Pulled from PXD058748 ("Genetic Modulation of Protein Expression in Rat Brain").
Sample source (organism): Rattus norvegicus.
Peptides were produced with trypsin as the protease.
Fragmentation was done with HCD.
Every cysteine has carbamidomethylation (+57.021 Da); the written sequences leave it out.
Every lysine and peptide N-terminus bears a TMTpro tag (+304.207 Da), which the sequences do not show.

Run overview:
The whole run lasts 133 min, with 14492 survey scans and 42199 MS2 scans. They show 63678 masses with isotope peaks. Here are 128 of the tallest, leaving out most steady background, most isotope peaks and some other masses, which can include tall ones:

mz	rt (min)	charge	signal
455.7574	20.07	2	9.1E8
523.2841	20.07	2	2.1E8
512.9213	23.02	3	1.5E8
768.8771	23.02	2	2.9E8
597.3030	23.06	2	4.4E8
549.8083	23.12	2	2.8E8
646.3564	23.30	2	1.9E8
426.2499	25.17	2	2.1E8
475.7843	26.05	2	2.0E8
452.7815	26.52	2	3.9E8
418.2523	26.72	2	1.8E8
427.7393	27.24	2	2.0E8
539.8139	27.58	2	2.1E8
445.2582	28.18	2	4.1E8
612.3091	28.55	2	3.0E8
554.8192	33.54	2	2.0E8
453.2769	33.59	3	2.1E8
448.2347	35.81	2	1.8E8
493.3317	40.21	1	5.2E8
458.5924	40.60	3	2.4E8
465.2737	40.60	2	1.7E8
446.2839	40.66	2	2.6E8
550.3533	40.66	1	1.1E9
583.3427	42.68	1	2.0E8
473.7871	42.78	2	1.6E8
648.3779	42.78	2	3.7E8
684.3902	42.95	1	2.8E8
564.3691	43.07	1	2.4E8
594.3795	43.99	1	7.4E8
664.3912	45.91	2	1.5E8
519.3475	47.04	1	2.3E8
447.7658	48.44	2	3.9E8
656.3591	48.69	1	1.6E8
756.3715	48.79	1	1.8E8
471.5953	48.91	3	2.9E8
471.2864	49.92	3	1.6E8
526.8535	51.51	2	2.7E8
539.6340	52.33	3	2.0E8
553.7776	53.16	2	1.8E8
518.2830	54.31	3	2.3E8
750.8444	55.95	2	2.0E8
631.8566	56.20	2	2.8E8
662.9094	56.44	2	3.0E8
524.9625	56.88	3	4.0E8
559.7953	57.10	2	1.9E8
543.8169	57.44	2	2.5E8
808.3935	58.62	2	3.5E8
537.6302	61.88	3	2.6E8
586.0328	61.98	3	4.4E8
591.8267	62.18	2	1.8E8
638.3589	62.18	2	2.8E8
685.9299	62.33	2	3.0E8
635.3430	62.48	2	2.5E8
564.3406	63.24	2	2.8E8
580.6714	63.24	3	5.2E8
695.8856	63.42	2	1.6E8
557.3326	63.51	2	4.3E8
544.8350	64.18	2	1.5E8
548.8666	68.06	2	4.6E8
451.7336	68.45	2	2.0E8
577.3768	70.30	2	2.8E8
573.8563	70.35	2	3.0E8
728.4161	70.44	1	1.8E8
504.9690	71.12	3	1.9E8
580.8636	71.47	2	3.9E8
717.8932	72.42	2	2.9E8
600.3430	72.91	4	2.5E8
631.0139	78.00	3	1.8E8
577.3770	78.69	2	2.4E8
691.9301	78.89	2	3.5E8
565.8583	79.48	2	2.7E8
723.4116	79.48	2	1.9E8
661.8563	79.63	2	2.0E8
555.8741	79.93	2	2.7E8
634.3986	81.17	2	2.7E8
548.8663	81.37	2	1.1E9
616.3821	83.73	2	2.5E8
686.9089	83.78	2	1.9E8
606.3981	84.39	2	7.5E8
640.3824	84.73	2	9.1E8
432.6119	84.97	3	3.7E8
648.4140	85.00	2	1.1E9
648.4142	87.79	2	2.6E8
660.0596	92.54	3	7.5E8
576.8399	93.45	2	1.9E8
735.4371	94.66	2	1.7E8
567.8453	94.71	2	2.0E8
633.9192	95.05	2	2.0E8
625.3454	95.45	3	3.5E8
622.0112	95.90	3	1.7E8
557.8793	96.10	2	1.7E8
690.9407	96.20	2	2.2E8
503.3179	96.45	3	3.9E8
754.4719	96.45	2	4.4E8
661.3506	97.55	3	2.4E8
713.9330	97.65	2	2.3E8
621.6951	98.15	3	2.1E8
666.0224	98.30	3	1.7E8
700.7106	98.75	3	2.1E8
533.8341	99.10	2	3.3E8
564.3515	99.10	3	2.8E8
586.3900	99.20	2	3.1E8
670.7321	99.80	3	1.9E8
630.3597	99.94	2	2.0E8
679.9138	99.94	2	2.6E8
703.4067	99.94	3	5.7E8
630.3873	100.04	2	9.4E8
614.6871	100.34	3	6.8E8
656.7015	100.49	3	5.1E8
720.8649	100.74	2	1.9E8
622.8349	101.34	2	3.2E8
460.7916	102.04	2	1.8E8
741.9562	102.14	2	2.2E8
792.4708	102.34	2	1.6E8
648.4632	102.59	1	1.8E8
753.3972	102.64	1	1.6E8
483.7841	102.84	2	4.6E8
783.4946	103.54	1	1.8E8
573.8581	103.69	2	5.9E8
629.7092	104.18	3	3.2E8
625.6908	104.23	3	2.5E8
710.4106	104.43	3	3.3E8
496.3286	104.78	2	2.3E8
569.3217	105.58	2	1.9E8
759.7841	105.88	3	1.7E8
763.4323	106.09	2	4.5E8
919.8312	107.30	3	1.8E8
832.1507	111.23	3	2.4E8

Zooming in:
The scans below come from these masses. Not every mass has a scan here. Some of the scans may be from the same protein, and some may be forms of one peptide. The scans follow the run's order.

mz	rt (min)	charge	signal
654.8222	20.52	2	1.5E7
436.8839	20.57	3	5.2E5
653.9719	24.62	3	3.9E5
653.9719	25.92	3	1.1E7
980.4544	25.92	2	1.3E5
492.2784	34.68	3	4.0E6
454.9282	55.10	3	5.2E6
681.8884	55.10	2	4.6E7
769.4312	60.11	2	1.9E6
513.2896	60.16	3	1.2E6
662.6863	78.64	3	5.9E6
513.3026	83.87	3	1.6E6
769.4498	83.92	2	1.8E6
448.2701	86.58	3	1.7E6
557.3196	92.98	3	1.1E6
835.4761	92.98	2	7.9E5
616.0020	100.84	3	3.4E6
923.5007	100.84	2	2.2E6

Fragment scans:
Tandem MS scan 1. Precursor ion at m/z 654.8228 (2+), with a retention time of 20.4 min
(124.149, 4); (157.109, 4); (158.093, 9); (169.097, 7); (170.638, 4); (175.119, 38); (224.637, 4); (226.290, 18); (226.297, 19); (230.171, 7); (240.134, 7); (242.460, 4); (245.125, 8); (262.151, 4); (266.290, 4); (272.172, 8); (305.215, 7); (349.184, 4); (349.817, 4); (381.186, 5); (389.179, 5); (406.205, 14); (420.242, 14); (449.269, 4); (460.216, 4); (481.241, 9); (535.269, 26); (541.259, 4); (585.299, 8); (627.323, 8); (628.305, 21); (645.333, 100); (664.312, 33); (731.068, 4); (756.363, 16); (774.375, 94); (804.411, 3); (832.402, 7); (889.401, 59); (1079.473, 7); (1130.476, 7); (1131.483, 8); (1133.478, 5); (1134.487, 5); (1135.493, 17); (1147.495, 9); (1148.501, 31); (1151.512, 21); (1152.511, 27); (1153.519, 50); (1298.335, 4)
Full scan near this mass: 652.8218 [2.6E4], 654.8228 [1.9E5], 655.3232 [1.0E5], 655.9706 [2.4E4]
Assigned peaks: y1-H2O = 157.11; y1-NH3 = 158.09; PA internal = 169.10; y1 = 175.12; PAA internal = 240.13; y2-NH3 = 245.13; y2 = 262.15; whole tag = 305.22; y3 = 349.18; y4-NH3 = 389.18; y4 = 406.21; b1 = 420.24; y5-NH3 = 460.22; b2 = 535.27; y7-H2O = 627.32; y7-NH3 = 628.31; y7 = 645.33; b3 = 664.31; y8-H2O = 756.36; y8 = 774.38; a5 = 804.41; b5 = 832.40; y9 = 889.40
Assignment: DDEPAAGSSR (0.99)
From: Rab11 family-interacting protein 5 (Rab11fip5, A0A0G2K1W1)

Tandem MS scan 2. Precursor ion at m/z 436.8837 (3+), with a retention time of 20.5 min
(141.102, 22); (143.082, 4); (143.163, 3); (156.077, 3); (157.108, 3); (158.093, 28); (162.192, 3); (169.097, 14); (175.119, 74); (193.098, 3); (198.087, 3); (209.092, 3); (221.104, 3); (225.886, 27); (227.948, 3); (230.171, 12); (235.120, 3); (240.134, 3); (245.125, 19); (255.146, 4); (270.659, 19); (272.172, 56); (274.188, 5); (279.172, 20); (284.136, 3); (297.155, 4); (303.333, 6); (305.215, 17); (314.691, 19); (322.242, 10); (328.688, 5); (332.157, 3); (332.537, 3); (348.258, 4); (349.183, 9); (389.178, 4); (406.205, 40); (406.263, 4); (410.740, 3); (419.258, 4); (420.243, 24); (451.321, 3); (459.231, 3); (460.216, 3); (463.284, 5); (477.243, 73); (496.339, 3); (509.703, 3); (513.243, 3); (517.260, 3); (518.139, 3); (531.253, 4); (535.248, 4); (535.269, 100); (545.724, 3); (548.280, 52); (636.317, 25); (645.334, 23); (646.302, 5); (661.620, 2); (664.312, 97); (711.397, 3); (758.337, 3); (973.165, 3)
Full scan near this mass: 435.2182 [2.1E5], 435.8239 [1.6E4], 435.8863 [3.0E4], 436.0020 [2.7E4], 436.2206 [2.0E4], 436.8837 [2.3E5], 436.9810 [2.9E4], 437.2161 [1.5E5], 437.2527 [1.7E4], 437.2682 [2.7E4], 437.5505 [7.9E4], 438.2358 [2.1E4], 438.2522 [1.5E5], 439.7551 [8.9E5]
The same neutral mass as scan 1, in a different charge state and at about the same time. Recurring here: that scan's b1, b2, b3, y1, y3, y4 and y7.
Assigned peaks: PA-CO internal = 141.10; AA internal = 143.08; y1-H2O = 157.11; y1-NH3 = 158.09; PA internal = 169.10; y1 = 175.12; PAA internal = 240.13; y2-NH3 = 245.13; PAAG internal = 297.16; whole tag = 305.22; y3-NH3 = 332.16; y3 = 349.18; y4-NH3 = 389.18; y4 = 406.21; b1 = 420.24; y5-H2O = 459.23; y5-NH3 = 460.22; y5 = 477.24; b2-H2O = 517.26; y6-NH3 = 531.25; b2 = 535.27; y6 = 548.28; a3 = 636.32; y7 = 645.33; b3-H2O = 646.30; b3 = 664.31
Assignment: DDEPAAGSSR (0.99)
From: Rab11 family-interacting protein 5 (Rab11fip5, A0A0G2K1W1)

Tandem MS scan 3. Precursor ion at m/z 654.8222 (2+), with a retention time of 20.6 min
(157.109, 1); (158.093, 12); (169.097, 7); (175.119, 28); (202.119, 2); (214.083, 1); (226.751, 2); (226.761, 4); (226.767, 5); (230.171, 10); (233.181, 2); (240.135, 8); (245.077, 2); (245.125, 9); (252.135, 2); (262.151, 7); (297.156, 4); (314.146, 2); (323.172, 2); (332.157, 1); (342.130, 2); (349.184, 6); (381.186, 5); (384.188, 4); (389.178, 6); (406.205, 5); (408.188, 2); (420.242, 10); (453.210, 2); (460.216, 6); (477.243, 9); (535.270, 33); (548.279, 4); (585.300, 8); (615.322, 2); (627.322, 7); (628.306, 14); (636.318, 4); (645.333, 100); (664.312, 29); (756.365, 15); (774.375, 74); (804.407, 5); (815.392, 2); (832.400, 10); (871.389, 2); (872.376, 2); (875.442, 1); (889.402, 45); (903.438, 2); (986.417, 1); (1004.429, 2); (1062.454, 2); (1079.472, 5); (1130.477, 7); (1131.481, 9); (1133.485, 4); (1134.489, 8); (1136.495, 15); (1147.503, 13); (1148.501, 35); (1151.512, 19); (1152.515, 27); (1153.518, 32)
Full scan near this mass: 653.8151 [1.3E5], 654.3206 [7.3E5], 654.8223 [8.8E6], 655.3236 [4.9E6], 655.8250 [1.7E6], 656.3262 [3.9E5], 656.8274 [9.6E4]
The same neutral mass as scan 2, at another charge and at about the same time. The peaks in common include scan 2's b2, b3, y1, y3, y4, y5, y6 and y7.
Assigned peaks: y1-H2O = 157.11; y1-NH3 = 158.09; PA internal = 169.10; y1 = 175.12; PAA internal = 240.14; DE internal = 245.08; y2-NH3 = 245.13; y2 = 262.15; PAAG internal = 297.16; y7++ = 323.17; y3-NH3 = 332.16; DEP internal = 342.13; y3 = 349.18; PAAGS internal = 384.19; y4-NH3 = 389.18; y4 = 406.21; b1 = 420.24; y5-NH3 = 460.22; y5 = 477.24; b2 = 535.27; y6 = 548.28; y7-H2O = 627.32; y7-NH3 = 628.31; a3 = 636.32; y7 = 645.33; b3 = 664.31; y8-H2O = 756.37; y8 = 774.38; a5 = 804.41; b5 = 832.40; y9-H2O = 871.39; y9-NH3 = 872.38; a6 = 875.44; y9 = 889.40; b6 = 903.44
Assignment: DDEPAAGSSR (0.99)
From: Rab11 family-interacting protein 5 (Rab11fip5, A0A0G2K1W1)

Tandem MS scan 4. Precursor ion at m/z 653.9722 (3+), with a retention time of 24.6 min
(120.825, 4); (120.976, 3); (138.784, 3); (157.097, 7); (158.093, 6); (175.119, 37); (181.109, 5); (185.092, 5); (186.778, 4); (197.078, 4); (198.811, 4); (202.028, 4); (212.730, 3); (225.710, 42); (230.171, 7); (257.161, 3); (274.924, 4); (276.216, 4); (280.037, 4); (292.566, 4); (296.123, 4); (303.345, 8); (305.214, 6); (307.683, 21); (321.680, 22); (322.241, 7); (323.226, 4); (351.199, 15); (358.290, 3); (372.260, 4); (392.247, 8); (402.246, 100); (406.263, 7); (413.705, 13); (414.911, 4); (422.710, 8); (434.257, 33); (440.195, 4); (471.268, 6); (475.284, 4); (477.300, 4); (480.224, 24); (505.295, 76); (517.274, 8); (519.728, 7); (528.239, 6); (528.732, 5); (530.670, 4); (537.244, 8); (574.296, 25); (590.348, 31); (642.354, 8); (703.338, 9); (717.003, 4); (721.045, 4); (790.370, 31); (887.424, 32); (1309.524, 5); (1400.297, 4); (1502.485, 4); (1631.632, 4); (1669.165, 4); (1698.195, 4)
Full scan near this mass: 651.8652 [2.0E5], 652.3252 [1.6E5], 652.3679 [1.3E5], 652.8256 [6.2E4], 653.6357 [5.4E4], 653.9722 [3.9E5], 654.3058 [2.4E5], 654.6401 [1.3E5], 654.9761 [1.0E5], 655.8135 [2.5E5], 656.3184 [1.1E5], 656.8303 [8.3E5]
Assigned peaks: PS-CO internal = 157.10; y1-NH3 = 158.09; y1 = 175.12; PS internal = 185.09; y2-NH3 = 257.16; whole tag = 305.21; b3++ = 321.68; y4 = 402.25; a1 = 406.26; b5-H2O++ = 413.71; b5++ = 422.71; b1 = 434.26; a2 = 477.30; b6++ = 480.22; b2 = 505.30; y5 = 517.27; b7-H2O++ = 528.24; b7-NH3++ = 528.73; b7++ = 537.24; y6 = 574.30; b3 = 642.35; y7 = 703.34; y8 = 790.37; y9 = 887.42
Assignment: EAHSDDNPSEGDGAVR (0.99)
From: Rho guanine nucleotide exchange factor 12 (Arhgef12, Q5BMA6)

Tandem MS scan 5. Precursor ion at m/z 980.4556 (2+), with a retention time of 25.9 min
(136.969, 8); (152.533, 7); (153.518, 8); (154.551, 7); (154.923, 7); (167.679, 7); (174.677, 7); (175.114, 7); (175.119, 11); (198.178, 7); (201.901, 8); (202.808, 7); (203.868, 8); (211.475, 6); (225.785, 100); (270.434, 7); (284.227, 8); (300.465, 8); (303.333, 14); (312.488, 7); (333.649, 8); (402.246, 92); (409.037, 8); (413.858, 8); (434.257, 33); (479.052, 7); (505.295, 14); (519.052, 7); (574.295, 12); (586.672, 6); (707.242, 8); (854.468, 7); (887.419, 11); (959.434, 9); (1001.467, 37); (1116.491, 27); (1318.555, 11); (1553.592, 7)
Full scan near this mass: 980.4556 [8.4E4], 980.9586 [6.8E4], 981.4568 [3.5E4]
The same neutral mass as scan 4, in a different charge state. Shared peaks include that scan's b1, b2, y1, y4, y6 and y9.
Assigned peaks: y1 = 175.12; y4 = 402.25; b1 = 434.26; b2 = 505.30; y6 = 574.30; y9 = 887.42; b6 = 959.43; y10 = 1001.47; y11 = 1116.49; y13 = 1318.56
Assignment: EAHSDDNPSEGDGAVR (0.99)
From: Rho guanine nucleotide exchange factor 12 (Arhgef12, Q5BMA6)

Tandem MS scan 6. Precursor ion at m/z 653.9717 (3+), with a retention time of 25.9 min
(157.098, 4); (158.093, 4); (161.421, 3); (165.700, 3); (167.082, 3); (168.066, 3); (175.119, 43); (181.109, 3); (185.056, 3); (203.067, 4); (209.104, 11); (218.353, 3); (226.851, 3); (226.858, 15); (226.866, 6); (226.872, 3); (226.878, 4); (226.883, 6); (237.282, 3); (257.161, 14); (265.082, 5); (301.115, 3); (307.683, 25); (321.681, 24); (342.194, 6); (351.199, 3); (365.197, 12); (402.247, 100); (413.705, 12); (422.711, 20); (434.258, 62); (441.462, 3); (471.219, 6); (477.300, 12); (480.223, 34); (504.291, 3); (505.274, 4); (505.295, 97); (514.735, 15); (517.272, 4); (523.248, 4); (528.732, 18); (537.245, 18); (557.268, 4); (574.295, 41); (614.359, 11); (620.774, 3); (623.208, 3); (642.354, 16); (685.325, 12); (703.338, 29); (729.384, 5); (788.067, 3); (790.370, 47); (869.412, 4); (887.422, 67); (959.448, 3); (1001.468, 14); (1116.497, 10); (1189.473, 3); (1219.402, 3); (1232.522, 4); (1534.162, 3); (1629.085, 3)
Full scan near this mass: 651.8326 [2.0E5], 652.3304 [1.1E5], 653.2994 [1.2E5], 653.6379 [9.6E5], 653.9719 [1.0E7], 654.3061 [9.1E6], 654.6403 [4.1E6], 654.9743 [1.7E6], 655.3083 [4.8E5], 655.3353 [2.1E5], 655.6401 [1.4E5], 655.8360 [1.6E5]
Same precursor as scan 4. Shared peaks include that scan's b7++, y1, y4, y5, y6, y7, y8 and y9.
Assigned peaks: y1-NH3 = 158.09; y1 = 175.12; AH-CO internal = 181.11; SD-H2O internal = 185.06; SD internal = 203.07; AH internal = 209.10; y2-NH3 = 257.16; GDGA internal = 301.12; b3++ = 321.68; b4++ = 365.20; y4 = 402.25; b5-H2O++ = 413.71; b5++ = 422.71; b1 = 434.26; b6-H2O++ = 471.22; a2 = 477.30; b6++ = 480.22; b2 = 505.30; y5 = 517.27; b7-NH3++ = 528.73; b7++ = 537.25; y6-NH3 = 557.27; y6 = 574.30; a3 = 614.36; b9-NH3++ = 620.77; b3 = 642.35; y7-H2O = 685.33; y7 = 703.34; b4 = 729.38; y8 = 790.37; y9-H2O = 869.41; y9 = 887.42; b6 = 959.45; y10 = 1001.47; y11 = 1116.50
Assignment: EAHSDDNPSEGDGAVR (0.99)
From: Rho guanine nucleotide exchange factor 12 (Arhgef12, Q5BMA6)

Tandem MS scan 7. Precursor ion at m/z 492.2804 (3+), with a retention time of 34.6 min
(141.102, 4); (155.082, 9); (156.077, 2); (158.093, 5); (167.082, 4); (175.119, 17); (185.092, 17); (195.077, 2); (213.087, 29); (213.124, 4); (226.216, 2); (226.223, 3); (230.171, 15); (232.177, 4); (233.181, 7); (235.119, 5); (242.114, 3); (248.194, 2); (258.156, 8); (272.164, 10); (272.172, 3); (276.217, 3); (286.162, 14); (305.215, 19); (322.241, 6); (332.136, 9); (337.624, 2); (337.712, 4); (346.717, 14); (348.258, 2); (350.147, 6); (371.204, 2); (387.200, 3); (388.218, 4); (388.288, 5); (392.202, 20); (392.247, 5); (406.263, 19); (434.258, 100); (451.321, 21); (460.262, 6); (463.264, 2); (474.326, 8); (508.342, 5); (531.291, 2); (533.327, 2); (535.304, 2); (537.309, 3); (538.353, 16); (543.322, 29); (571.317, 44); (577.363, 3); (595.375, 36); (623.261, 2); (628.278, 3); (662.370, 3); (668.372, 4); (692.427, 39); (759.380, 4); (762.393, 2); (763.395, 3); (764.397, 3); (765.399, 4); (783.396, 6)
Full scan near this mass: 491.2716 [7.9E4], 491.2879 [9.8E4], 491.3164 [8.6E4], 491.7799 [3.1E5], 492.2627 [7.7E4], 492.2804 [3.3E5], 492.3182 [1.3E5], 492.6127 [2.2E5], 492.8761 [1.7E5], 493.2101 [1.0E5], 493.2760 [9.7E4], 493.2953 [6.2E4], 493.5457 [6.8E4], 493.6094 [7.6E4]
Assigned peaks: PG internal = 155.08; PD-CO internal = 185.09; PD internal = 213.09; HP internal = 235.12; PGS internal = 242.11; b2++ = 286.16; whole tag = 305.22; y4-H2O++ = 337.71; y4++ = 346.72; HPD internal = 350.15; b4++ = 392.20; a1 = 406.26; b1 = 434.26; y1 = 451.32; y2 = 538.35; a2 = 543.32; b2 = 571.32; y3-H2O = 577.36; y3 = 595.38; b3 = 668.37; y4 = 692.43; b4 = 783.40
Assignment: EHPDPGSK (0.90)
From: ASH2 like histone lysine methyltransferase complex subunit (Ash2l, A0A0G2JT90)

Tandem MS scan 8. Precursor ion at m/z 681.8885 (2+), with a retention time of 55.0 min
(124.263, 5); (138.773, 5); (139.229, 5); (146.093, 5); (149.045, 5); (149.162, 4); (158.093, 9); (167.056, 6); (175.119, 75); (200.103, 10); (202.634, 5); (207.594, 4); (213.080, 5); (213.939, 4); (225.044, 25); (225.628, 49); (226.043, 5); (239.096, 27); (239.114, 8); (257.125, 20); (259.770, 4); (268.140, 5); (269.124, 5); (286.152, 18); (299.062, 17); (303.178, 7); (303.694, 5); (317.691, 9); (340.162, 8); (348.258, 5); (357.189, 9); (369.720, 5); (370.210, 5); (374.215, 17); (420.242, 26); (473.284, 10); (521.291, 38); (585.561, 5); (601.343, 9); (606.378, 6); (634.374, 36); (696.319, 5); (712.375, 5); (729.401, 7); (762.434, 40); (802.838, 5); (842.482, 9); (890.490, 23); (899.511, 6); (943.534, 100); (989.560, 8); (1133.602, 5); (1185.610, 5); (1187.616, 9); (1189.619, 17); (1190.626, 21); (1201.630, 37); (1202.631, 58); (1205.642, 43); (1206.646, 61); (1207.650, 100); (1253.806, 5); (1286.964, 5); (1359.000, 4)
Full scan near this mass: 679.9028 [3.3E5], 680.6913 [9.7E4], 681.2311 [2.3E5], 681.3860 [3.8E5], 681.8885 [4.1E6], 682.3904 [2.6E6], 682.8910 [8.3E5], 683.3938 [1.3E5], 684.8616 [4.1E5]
Assigned peaks: y1-NH3 = 158.09; y1 = 175.12; AQ internal = 200.10; QQ internal = 257.13; y2-NH3 = 286.15; y2 = 303.18; y3-NH3 = 357.19; IQQ internal = 370.21; y3 = 374.22; b1 = 420.24; y4 = 473.28; b2 = 521.29; y5 = 601.34; a3 = 606.38; b3 = 634.37; y6-NH3 = 712.38; y6 = 729.40; b4 = 762.43; y7 = 842.48; b5 = 890.49; y8 = 943.53; b6 = 989.56
Assignment: DTIQQVAQR (0.99)
From: Oxidation resistance protein 1 (Oxr1, Q4V8B0)

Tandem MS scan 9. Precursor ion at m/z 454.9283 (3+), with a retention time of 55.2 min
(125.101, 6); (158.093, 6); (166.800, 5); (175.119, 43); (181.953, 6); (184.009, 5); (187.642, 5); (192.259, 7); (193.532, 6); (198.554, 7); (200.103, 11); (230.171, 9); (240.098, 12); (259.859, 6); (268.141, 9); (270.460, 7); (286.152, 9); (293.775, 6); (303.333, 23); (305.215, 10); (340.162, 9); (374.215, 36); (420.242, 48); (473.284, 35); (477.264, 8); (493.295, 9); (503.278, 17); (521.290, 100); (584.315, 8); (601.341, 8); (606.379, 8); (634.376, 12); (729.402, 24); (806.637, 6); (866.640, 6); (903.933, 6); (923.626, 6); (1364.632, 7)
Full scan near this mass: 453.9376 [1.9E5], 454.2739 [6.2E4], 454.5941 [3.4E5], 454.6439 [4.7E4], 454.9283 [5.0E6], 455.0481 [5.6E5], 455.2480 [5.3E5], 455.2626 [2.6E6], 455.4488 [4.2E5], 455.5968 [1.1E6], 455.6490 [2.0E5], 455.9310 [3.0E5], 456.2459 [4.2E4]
Same neutral mass as scan 8, in a different charge state and at about the same time. Recurring here: scan 8's b1, b2, b3, y1, y3, y4, y5 and y6.
Assigned peaks: y1-NH3 = 158.09; y1 = 175.12; AQ internal = 200.10; y2-NH3 = 286.15; whole tag = 305.22; y3 = 374.22; b1 = 420.24; y4 = 473.28; a2 = 493.30; b2-H2O = 503.28; b2 = 521.29; y5-NH3 = 584.32; y5 = 601.34; a3 = 606.38; b3 = 634.38; y6 = 729.40
Assignment: DTIQQVAQR (0.99)
From: Oxidation resistance protein 1 (Oxr1, Q4V8B0)

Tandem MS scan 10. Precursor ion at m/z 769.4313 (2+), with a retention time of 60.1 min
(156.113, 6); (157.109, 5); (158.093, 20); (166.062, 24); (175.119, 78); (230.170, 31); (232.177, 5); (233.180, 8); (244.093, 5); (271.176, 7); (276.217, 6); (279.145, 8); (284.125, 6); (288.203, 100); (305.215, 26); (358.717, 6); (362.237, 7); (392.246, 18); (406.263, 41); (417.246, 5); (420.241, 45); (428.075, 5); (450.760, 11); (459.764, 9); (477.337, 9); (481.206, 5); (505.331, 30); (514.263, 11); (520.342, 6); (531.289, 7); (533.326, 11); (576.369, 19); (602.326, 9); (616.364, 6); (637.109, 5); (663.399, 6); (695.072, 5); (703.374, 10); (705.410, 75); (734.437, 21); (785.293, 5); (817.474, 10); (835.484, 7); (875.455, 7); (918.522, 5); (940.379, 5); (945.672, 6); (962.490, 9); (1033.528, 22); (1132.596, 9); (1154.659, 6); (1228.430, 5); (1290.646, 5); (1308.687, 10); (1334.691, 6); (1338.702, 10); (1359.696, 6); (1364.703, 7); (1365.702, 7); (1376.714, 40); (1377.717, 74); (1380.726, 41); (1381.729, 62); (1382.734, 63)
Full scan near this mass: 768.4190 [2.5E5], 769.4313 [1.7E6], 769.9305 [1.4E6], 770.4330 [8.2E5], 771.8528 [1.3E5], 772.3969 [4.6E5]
Assigned peaks: y1-H2O = 157.11; y1-NH3 = 158.09; y1 = 175.12; y2-NH3 = 271.18; y2 = 288.20; whole tag = 305.22; b1 = 406.26; y3 = 417.25; a2 = 477.34; b2 = 505.33; y4-NH3 = 514.26; y4 = 531.29; b3 = 576.37; y5 = 602.33; b4 = 663.40; y6 = 703.37; b5 = 734.44; b6-H2O = 817.47; b6 = 835.48; y8 = 875.46; b7-H2O = 918.52; y9 = 962.49; y10 = 1033.53; y11 = 1132.60
Assignment: TVASATTANEIR (0.99)
From: RALBP1 associated Eps domain containing 1 (Reps1, A0ABK0LDV5)

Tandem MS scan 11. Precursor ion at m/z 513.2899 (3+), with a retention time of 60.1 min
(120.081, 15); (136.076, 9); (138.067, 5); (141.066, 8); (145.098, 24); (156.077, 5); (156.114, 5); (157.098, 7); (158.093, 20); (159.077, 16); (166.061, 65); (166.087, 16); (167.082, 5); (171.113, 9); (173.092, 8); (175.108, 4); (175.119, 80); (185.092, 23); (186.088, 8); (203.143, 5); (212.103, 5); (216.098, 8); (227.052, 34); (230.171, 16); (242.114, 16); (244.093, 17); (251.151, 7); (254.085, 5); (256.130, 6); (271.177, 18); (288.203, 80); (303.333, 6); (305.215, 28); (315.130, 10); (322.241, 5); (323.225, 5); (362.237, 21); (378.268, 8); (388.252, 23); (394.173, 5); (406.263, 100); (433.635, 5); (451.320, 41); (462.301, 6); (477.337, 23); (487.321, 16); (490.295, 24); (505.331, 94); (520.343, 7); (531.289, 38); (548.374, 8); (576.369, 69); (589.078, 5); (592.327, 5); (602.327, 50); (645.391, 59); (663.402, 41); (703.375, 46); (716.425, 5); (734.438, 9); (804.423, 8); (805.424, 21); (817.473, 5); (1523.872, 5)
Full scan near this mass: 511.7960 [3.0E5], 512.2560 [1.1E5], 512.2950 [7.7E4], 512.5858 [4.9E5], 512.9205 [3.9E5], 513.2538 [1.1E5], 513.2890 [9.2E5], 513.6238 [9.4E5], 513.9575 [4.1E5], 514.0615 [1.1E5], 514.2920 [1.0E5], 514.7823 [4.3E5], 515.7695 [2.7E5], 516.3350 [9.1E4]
The same neutral mass as scan 10, in a different charge state and at about the same time. Recurring here: scan 10's b3, b4, b5, y1, y2, y4, y5 and y6.
Assigned peaks: AS-H2O internal = 141.07; AT-CO internal = 145.10; y1-NH3 = 158.09; AS internal = 159.08; VA internal = 171.11; AT internal = 173.09; y1 = 175.12; AN internal = 186.09; NE-CO internal = 216.10; NE internal = 244.09; y2-NH3 = 271.18; y2 = 288.20; whole tag = 305.22; ANE internal = 315.13; a1 = 378.27; b1 = 406.26; a2 = 477.34; b2-H2O = 487.32; b2 = 505.33; y4 = 531.29; a3 = 548.37; b3 = 576.37; y5 = 602.33; b4-H2O = 645.39; b4 = 663.40; y6 = 703.38; b5-H2O = 716.43; b5 = 734.44; y7 = 804.42; b6-H2O = 817.47
Assignment: TVASATTANEIR (0.99)
From: RALBP1 associated Eps domain containing 1 (Reps1, A0ABK0LDV5)

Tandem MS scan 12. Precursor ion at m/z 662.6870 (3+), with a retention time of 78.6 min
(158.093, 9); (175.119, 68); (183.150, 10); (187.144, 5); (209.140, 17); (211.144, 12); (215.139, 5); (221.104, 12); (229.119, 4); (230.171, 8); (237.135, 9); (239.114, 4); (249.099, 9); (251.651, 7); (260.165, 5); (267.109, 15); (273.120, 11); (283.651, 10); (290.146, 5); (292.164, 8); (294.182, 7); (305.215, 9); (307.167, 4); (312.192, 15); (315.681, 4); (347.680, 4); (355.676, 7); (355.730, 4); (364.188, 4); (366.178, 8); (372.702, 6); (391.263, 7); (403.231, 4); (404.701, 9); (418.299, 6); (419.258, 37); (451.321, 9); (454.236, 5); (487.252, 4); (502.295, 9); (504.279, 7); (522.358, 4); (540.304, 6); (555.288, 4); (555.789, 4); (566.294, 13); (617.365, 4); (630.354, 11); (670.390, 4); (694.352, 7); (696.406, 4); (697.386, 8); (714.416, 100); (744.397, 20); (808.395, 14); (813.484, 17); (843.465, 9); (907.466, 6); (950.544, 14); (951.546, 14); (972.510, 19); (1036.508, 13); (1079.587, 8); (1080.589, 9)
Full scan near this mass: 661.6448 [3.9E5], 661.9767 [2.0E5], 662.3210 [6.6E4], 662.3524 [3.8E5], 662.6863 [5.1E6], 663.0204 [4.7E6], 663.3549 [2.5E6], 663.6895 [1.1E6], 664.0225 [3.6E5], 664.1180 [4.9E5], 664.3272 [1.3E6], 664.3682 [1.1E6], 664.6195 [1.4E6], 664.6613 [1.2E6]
Assigned peaks: y1-NH3 = 158.09; y1 = 175.12; PL-CO internal = 183.15; LT-CO internal = 187.14; HV-CO internal = 209.14; PL internal = 211.14; LT internal = 215.14; VE internal = 229.12; HV internal = 237.14; EH-CO internal = 239.11; EH-H2O internal = 249.10; EH internal = 267.11; y2-NH3 = 273.12; y2 = 290.15; PLT-H2O internal = 294.18; whole tag = 305.22; PLT internal = 312.19; VEH internal = 366.18; a1 = 391.26; y3 = 403.23; b1 = 419.26; y4-NH3 = 487.25; b2-CH4SO = 502.30; y4 = 504.28; PLTLD internal = 540.30; b2 = 566.29; y5 = 617.37; b3-CH4SO = 630.35; b3 = 694.35; y6-H2O = 696.41; y6-NH3 = 697.39; y6 = 714.42; b4-CH4SO = 744.40; b4 = 808.40; y7 = 813.48; b5-CH4SO = 843.47; b5 = 907.47; y8 = 950.54; y8 isotope = 951.55; b6-CH4SO = 972.51; b6 = 1036.51; y9 = 1079.59; y9 isotope = 1080.59
Assignment: NM(ox)QNVEHVPLTLDR (0.99)
From: Proteasome subunit beta type-1 (Psmb1, P18421)

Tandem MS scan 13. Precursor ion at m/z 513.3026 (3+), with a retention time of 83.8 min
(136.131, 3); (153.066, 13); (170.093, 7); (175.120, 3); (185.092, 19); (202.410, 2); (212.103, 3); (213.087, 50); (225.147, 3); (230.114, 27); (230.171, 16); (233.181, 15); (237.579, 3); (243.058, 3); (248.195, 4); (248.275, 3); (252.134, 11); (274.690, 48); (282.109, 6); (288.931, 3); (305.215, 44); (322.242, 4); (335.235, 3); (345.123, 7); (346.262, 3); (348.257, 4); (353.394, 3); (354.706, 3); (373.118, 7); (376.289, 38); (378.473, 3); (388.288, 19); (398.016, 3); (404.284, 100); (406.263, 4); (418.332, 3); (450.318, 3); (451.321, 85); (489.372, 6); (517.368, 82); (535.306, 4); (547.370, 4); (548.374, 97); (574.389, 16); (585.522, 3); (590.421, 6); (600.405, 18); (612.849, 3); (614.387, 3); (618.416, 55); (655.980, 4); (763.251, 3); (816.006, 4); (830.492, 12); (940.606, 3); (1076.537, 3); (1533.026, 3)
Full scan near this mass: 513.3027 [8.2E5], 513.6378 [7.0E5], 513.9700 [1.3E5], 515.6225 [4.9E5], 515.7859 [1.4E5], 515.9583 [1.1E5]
Assigned peaks: PD-CO internal = 185.09; PD internal = 213.09; y2++ = 274.69; whole tag = 305.22; y3++ = 354.71; PDC internal = 373.12; a1 = 376.29; b1 = 404.28; y1 = 451.32; a2 = 489.37; b2 = 517.37; y2 = 548.37; a3 = 590.42; b3-H2O = 600.41; b3 = 618.42; b5 = 830.49
Assignment: VLTPDCPK (0.98)
From: Glutamate receptor 4 (Gria4, P19493)

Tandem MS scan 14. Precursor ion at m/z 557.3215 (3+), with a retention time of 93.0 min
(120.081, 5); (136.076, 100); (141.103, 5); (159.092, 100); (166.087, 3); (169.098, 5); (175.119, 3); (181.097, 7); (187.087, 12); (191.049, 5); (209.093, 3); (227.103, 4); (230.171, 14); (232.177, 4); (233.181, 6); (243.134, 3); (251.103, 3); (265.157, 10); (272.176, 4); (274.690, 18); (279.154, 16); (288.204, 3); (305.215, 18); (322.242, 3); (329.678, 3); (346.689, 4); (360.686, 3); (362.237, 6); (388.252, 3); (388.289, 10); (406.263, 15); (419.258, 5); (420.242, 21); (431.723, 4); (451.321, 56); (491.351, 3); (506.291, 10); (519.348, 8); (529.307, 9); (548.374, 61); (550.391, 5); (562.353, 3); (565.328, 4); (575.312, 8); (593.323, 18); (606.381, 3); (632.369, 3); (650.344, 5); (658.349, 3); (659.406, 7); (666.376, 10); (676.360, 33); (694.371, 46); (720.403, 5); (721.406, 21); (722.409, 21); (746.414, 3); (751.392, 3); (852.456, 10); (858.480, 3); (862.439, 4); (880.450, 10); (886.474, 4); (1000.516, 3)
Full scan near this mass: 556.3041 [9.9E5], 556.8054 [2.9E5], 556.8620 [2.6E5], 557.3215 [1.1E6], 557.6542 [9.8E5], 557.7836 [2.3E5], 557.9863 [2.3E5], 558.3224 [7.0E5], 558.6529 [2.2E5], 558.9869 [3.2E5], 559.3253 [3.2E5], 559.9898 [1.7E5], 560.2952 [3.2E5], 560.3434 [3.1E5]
Assigned peaks: immonium W = 159.09; EP-H2O internal = 209.09; EP internal = 227.10; LE internal = 243.13; y2++ = 274.69; whole tag = 305.22; b1 = 362.24; b2 = 419.26; y1 = 451.32; b3 = 506.29; y2 = 548.37; a4 = 565.33; b4-H2O = 575.31; b4 = 593.32; y3-H2O = 659.41; a5 = 666.38; b5-H2O = 676.36; b5 = 694.37; a6 = 852.46; b6-H2O = 862.44; b6 = 880.45
Assignment: GGSSTWLEPK (0.99)
From: Rab11 family-interacting protein 5 (Rab11fip5, A0A0G2K1W1)

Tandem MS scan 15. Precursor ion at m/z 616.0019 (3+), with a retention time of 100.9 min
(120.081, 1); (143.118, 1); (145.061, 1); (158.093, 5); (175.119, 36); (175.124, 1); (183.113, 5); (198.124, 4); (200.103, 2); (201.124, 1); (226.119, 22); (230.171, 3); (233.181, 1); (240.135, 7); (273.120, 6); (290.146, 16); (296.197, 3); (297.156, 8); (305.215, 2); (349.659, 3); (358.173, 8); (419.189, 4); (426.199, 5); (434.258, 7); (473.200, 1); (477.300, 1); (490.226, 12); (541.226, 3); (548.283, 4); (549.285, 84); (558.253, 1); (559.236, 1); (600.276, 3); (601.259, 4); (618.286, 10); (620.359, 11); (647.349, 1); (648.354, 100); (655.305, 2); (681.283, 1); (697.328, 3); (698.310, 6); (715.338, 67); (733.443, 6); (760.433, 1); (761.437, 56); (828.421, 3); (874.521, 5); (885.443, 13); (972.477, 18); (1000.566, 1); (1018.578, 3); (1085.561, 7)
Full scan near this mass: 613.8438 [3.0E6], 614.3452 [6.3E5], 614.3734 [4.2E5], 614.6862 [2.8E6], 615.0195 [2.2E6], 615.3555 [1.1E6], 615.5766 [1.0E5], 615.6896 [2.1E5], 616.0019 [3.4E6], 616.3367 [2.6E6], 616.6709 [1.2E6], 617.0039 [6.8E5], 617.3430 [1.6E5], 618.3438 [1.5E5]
Assigned peaks: SG internal = 145.06; y1-NH3 = 158.09; y1 = 175.12; LS-H2O internal = 183.11; PQ-CO internal = 198.12; QA internal = 200.10; LS internal = 201.12; PQ internal = 226.12; y2-NH3 = 273.12; y2 = 290.15; PQA internal = 297.16; whole tag = 305.22; y6-NH3++ = 349.66; y6++ = 358.17; y3 = 419.19; PQAE internal = 426.20; b1 = 434.26; y4-NH3 = 473.20; y4 = 490.23; PQAED internal = 541.23; b2 = 549.29; y5-H2O = 600.28; y5-NH3 = 601.26; y5 = 618.29; a3 = 620.36; b3 = 648.35; y6-H2O = 697.33; y6-NH3 = 698.31; y6 = 715.34; a4 = 733.44; b4 = 761.44; y7 = 828.42; b5 = 874.52; y8 = 885.44; y9 = 972.48; b7-H2O = 1000.57; b7 = 1018.58; y10 = 1085.56
Assignment: EDVILSGLPQAEDR (0.99)
From: Spectrin repeat containing nuclear envelope protein 1 (Syne1, A0ABK0LEP2)

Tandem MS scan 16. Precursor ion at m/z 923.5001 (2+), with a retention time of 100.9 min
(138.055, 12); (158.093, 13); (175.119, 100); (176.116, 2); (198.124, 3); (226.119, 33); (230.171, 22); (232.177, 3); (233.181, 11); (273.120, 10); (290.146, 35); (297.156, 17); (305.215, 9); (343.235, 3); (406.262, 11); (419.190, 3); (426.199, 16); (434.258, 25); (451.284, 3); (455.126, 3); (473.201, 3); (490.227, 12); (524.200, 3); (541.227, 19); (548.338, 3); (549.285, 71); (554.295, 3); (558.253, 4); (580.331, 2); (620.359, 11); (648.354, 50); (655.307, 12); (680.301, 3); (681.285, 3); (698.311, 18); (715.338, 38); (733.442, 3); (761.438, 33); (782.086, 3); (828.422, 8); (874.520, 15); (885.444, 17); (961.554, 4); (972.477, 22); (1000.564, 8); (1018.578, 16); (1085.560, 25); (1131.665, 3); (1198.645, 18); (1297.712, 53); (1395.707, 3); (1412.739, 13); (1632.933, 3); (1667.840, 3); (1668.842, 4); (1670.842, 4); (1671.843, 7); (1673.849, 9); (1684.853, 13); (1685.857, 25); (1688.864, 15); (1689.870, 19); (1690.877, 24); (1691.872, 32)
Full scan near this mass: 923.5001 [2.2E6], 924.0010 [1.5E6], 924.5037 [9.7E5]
Same neutral mass as scan 15, at another charge and at about the same time. Shared peaks include scan 15's y2, y3, y4, y6, y7, y8, y9 and y10.
Assigned peaks: y1-NH3 = 158.09; y1 = 175.12; PQ-CO internal = 198.12; PQ internal = 226.12; y2-NH3 = 273.12; y2 = 290.15; PQA internal = 297.16; whole tag = 305.22; a1 = 406.26; y3 = 419.19; PQAE internal = 426.20; b1 = 434.26; y4-NH3 = 473.20; y4 = 490.23; PQAED internal = 541.23; b2 = 549.29; a3 = 620.36; b3 = 648.35; y6-NH3 = 698.31; y6 = 715.34; a4 = 733.44; b4 = 761.44; y7 = 828.42; b5 = 874.52; y8 = 885.44; b6 = 961.55; y9 = 972.48; b7-H2O = 1000.56; b7 = 1018.58; y10 = 1085.56; b8 = 1131.67; y11 = 1198.65; y12 = 1297.71; y13-NH3 = 1395.71; y13 = 1412.74
Assignment: EDVILSGLPQAEDR (0.99)
From: Spectrin repeat containing nuclear envelope protein 1 (Syne1, A0ABK0LEP2)

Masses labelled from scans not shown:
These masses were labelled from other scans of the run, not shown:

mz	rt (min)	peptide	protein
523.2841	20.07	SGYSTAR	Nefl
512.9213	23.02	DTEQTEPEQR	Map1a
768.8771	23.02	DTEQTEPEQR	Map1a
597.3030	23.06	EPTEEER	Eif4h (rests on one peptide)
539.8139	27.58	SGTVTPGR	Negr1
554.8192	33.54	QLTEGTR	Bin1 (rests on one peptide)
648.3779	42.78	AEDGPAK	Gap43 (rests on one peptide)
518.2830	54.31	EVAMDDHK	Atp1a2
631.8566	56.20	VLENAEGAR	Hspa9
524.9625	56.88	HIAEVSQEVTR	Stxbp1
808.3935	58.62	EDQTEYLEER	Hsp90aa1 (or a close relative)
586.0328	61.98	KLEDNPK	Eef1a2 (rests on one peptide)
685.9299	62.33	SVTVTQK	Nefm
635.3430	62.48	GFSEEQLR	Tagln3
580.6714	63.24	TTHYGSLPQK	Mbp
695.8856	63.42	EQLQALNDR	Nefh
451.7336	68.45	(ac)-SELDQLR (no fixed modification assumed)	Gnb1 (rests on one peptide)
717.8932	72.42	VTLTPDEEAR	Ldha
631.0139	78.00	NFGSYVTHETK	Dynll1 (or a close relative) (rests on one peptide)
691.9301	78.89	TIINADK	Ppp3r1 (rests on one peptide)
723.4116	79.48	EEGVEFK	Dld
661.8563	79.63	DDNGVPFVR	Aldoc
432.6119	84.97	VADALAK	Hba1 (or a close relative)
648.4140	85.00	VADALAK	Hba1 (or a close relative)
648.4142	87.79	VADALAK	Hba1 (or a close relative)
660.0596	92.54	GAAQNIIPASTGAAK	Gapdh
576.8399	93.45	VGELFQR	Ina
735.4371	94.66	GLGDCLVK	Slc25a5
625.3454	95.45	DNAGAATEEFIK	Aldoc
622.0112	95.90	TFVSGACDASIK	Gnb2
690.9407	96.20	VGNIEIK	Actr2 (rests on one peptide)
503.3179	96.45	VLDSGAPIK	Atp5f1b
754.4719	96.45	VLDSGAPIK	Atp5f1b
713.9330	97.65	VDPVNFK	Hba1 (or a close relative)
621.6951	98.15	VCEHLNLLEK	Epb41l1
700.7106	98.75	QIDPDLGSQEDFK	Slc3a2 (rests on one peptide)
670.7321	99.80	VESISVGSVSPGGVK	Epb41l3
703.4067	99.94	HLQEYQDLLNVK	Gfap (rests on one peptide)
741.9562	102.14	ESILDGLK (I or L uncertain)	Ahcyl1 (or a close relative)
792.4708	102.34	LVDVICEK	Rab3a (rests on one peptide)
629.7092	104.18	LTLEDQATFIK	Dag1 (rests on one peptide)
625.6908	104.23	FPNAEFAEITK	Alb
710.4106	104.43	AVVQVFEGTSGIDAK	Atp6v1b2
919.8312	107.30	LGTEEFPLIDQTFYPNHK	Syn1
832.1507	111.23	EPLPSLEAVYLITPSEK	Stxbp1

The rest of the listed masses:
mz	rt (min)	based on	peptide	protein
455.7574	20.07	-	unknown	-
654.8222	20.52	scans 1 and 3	DDEPAAGSSR	Rab11fip5
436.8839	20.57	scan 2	DDEPAAGSSR	Rab11fip5
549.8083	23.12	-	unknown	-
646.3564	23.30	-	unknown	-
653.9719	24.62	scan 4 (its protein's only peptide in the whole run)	EAHSDDNPSEGDGAVR	Arhgef12 (rests on one peptide)
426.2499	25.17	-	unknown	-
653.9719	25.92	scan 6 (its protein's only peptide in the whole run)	EAHSDDNPSEGDGAVR	Arhgef12 (rests on one peptide)
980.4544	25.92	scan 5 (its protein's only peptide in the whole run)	EAHSDDNPSEGDGAVR	Arhgef12 (rests on one peptide)
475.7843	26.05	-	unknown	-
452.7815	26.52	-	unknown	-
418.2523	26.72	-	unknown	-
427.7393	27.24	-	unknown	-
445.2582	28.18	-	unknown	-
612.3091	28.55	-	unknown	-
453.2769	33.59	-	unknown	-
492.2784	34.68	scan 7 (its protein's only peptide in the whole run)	EHPDPGSK	Ash2l (rests on one peptide)
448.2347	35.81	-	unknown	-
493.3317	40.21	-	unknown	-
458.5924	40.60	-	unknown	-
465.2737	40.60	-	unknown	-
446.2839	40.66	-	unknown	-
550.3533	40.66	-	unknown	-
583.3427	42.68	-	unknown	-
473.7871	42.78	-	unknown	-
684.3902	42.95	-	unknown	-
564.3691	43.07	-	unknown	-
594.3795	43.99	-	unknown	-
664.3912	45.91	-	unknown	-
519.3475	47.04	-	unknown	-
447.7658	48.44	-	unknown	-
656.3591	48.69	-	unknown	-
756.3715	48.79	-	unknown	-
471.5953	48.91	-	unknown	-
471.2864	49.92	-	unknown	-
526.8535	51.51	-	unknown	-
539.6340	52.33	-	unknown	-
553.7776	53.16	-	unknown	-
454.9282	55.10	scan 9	DTIQQVAQR	Oxr1
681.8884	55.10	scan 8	DTIQQVAQR	Oxr1
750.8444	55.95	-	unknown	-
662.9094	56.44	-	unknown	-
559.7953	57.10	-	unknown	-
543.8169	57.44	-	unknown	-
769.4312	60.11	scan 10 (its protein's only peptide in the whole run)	TVASATTANEIR	Reps1 (rests on one peptide)
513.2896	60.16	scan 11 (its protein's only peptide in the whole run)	TVASATTANEIR	Reps1 (rests on one peptide)
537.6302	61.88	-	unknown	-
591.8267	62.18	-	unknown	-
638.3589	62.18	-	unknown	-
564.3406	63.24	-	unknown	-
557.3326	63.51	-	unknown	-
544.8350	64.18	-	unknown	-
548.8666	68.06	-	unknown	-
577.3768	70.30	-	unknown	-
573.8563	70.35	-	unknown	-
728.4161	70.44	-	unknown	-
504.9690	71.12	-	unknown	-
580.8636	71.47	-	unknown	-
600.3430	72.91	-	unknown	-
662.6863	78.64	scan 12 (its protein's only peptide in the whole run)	NM(ox)QNVEHVPLTLDR	Psmb1 (rests on one peptide)
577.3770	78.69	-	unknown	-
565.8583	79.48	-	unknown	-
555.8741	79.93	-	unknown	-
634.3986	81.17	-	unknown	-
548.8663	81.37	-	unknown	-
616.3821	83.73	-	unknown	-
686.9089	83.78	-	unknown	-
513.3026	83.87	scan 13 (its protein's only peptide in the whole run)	VLTPDCPK	Gria4 (rests on one peptide)
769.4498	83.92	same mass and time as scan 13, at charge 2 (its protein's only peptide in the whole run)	VLTPDCPK	Gria4 (rests on one peptide)
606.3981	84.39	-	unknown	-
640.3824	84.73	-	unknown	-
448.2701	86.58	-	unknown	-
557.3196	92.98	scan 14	GGSSTWLEPK	Rab11fip5
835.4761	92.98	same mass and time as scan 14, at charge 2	GGSSTWLEPK	Rab11fip5
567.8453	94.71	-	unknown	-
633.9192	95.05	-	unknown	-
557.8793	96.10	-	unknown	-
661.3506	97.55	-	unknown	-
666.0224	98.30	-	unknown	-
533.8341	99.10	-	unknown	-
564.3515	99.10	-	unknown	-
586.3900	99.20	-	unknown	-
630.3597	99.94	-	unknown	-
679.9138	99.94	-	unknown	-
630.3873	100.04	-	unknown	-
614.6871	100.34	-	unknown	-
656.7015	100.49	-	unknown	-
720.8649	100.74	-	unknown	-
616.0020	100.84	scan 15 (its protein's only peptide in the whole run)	EDVILSGLPQAEDR	Syne1 (rests on one peptide)
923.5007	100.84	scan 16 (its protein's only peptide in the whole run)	EDVILSGLPQAEDR	Syne1 (rests on one peptide)
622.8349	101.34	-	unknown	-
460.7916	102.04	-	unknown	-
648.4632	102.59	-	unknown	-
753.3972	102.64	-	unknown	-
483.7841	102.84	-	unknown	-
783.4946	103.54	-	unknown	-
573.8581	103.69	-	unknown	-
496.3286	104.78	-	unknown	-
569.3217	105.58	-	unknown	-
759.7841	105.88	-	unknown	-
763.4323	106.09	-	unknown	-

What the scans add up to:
- Scans 1, 2, 3 and 14: 2 peptides of Rab11 family-interacting protein 5 (Rab11fip5, A0A0G2K1W1). These scans cover residues 6-15 and 696-705 of its 1317 residues.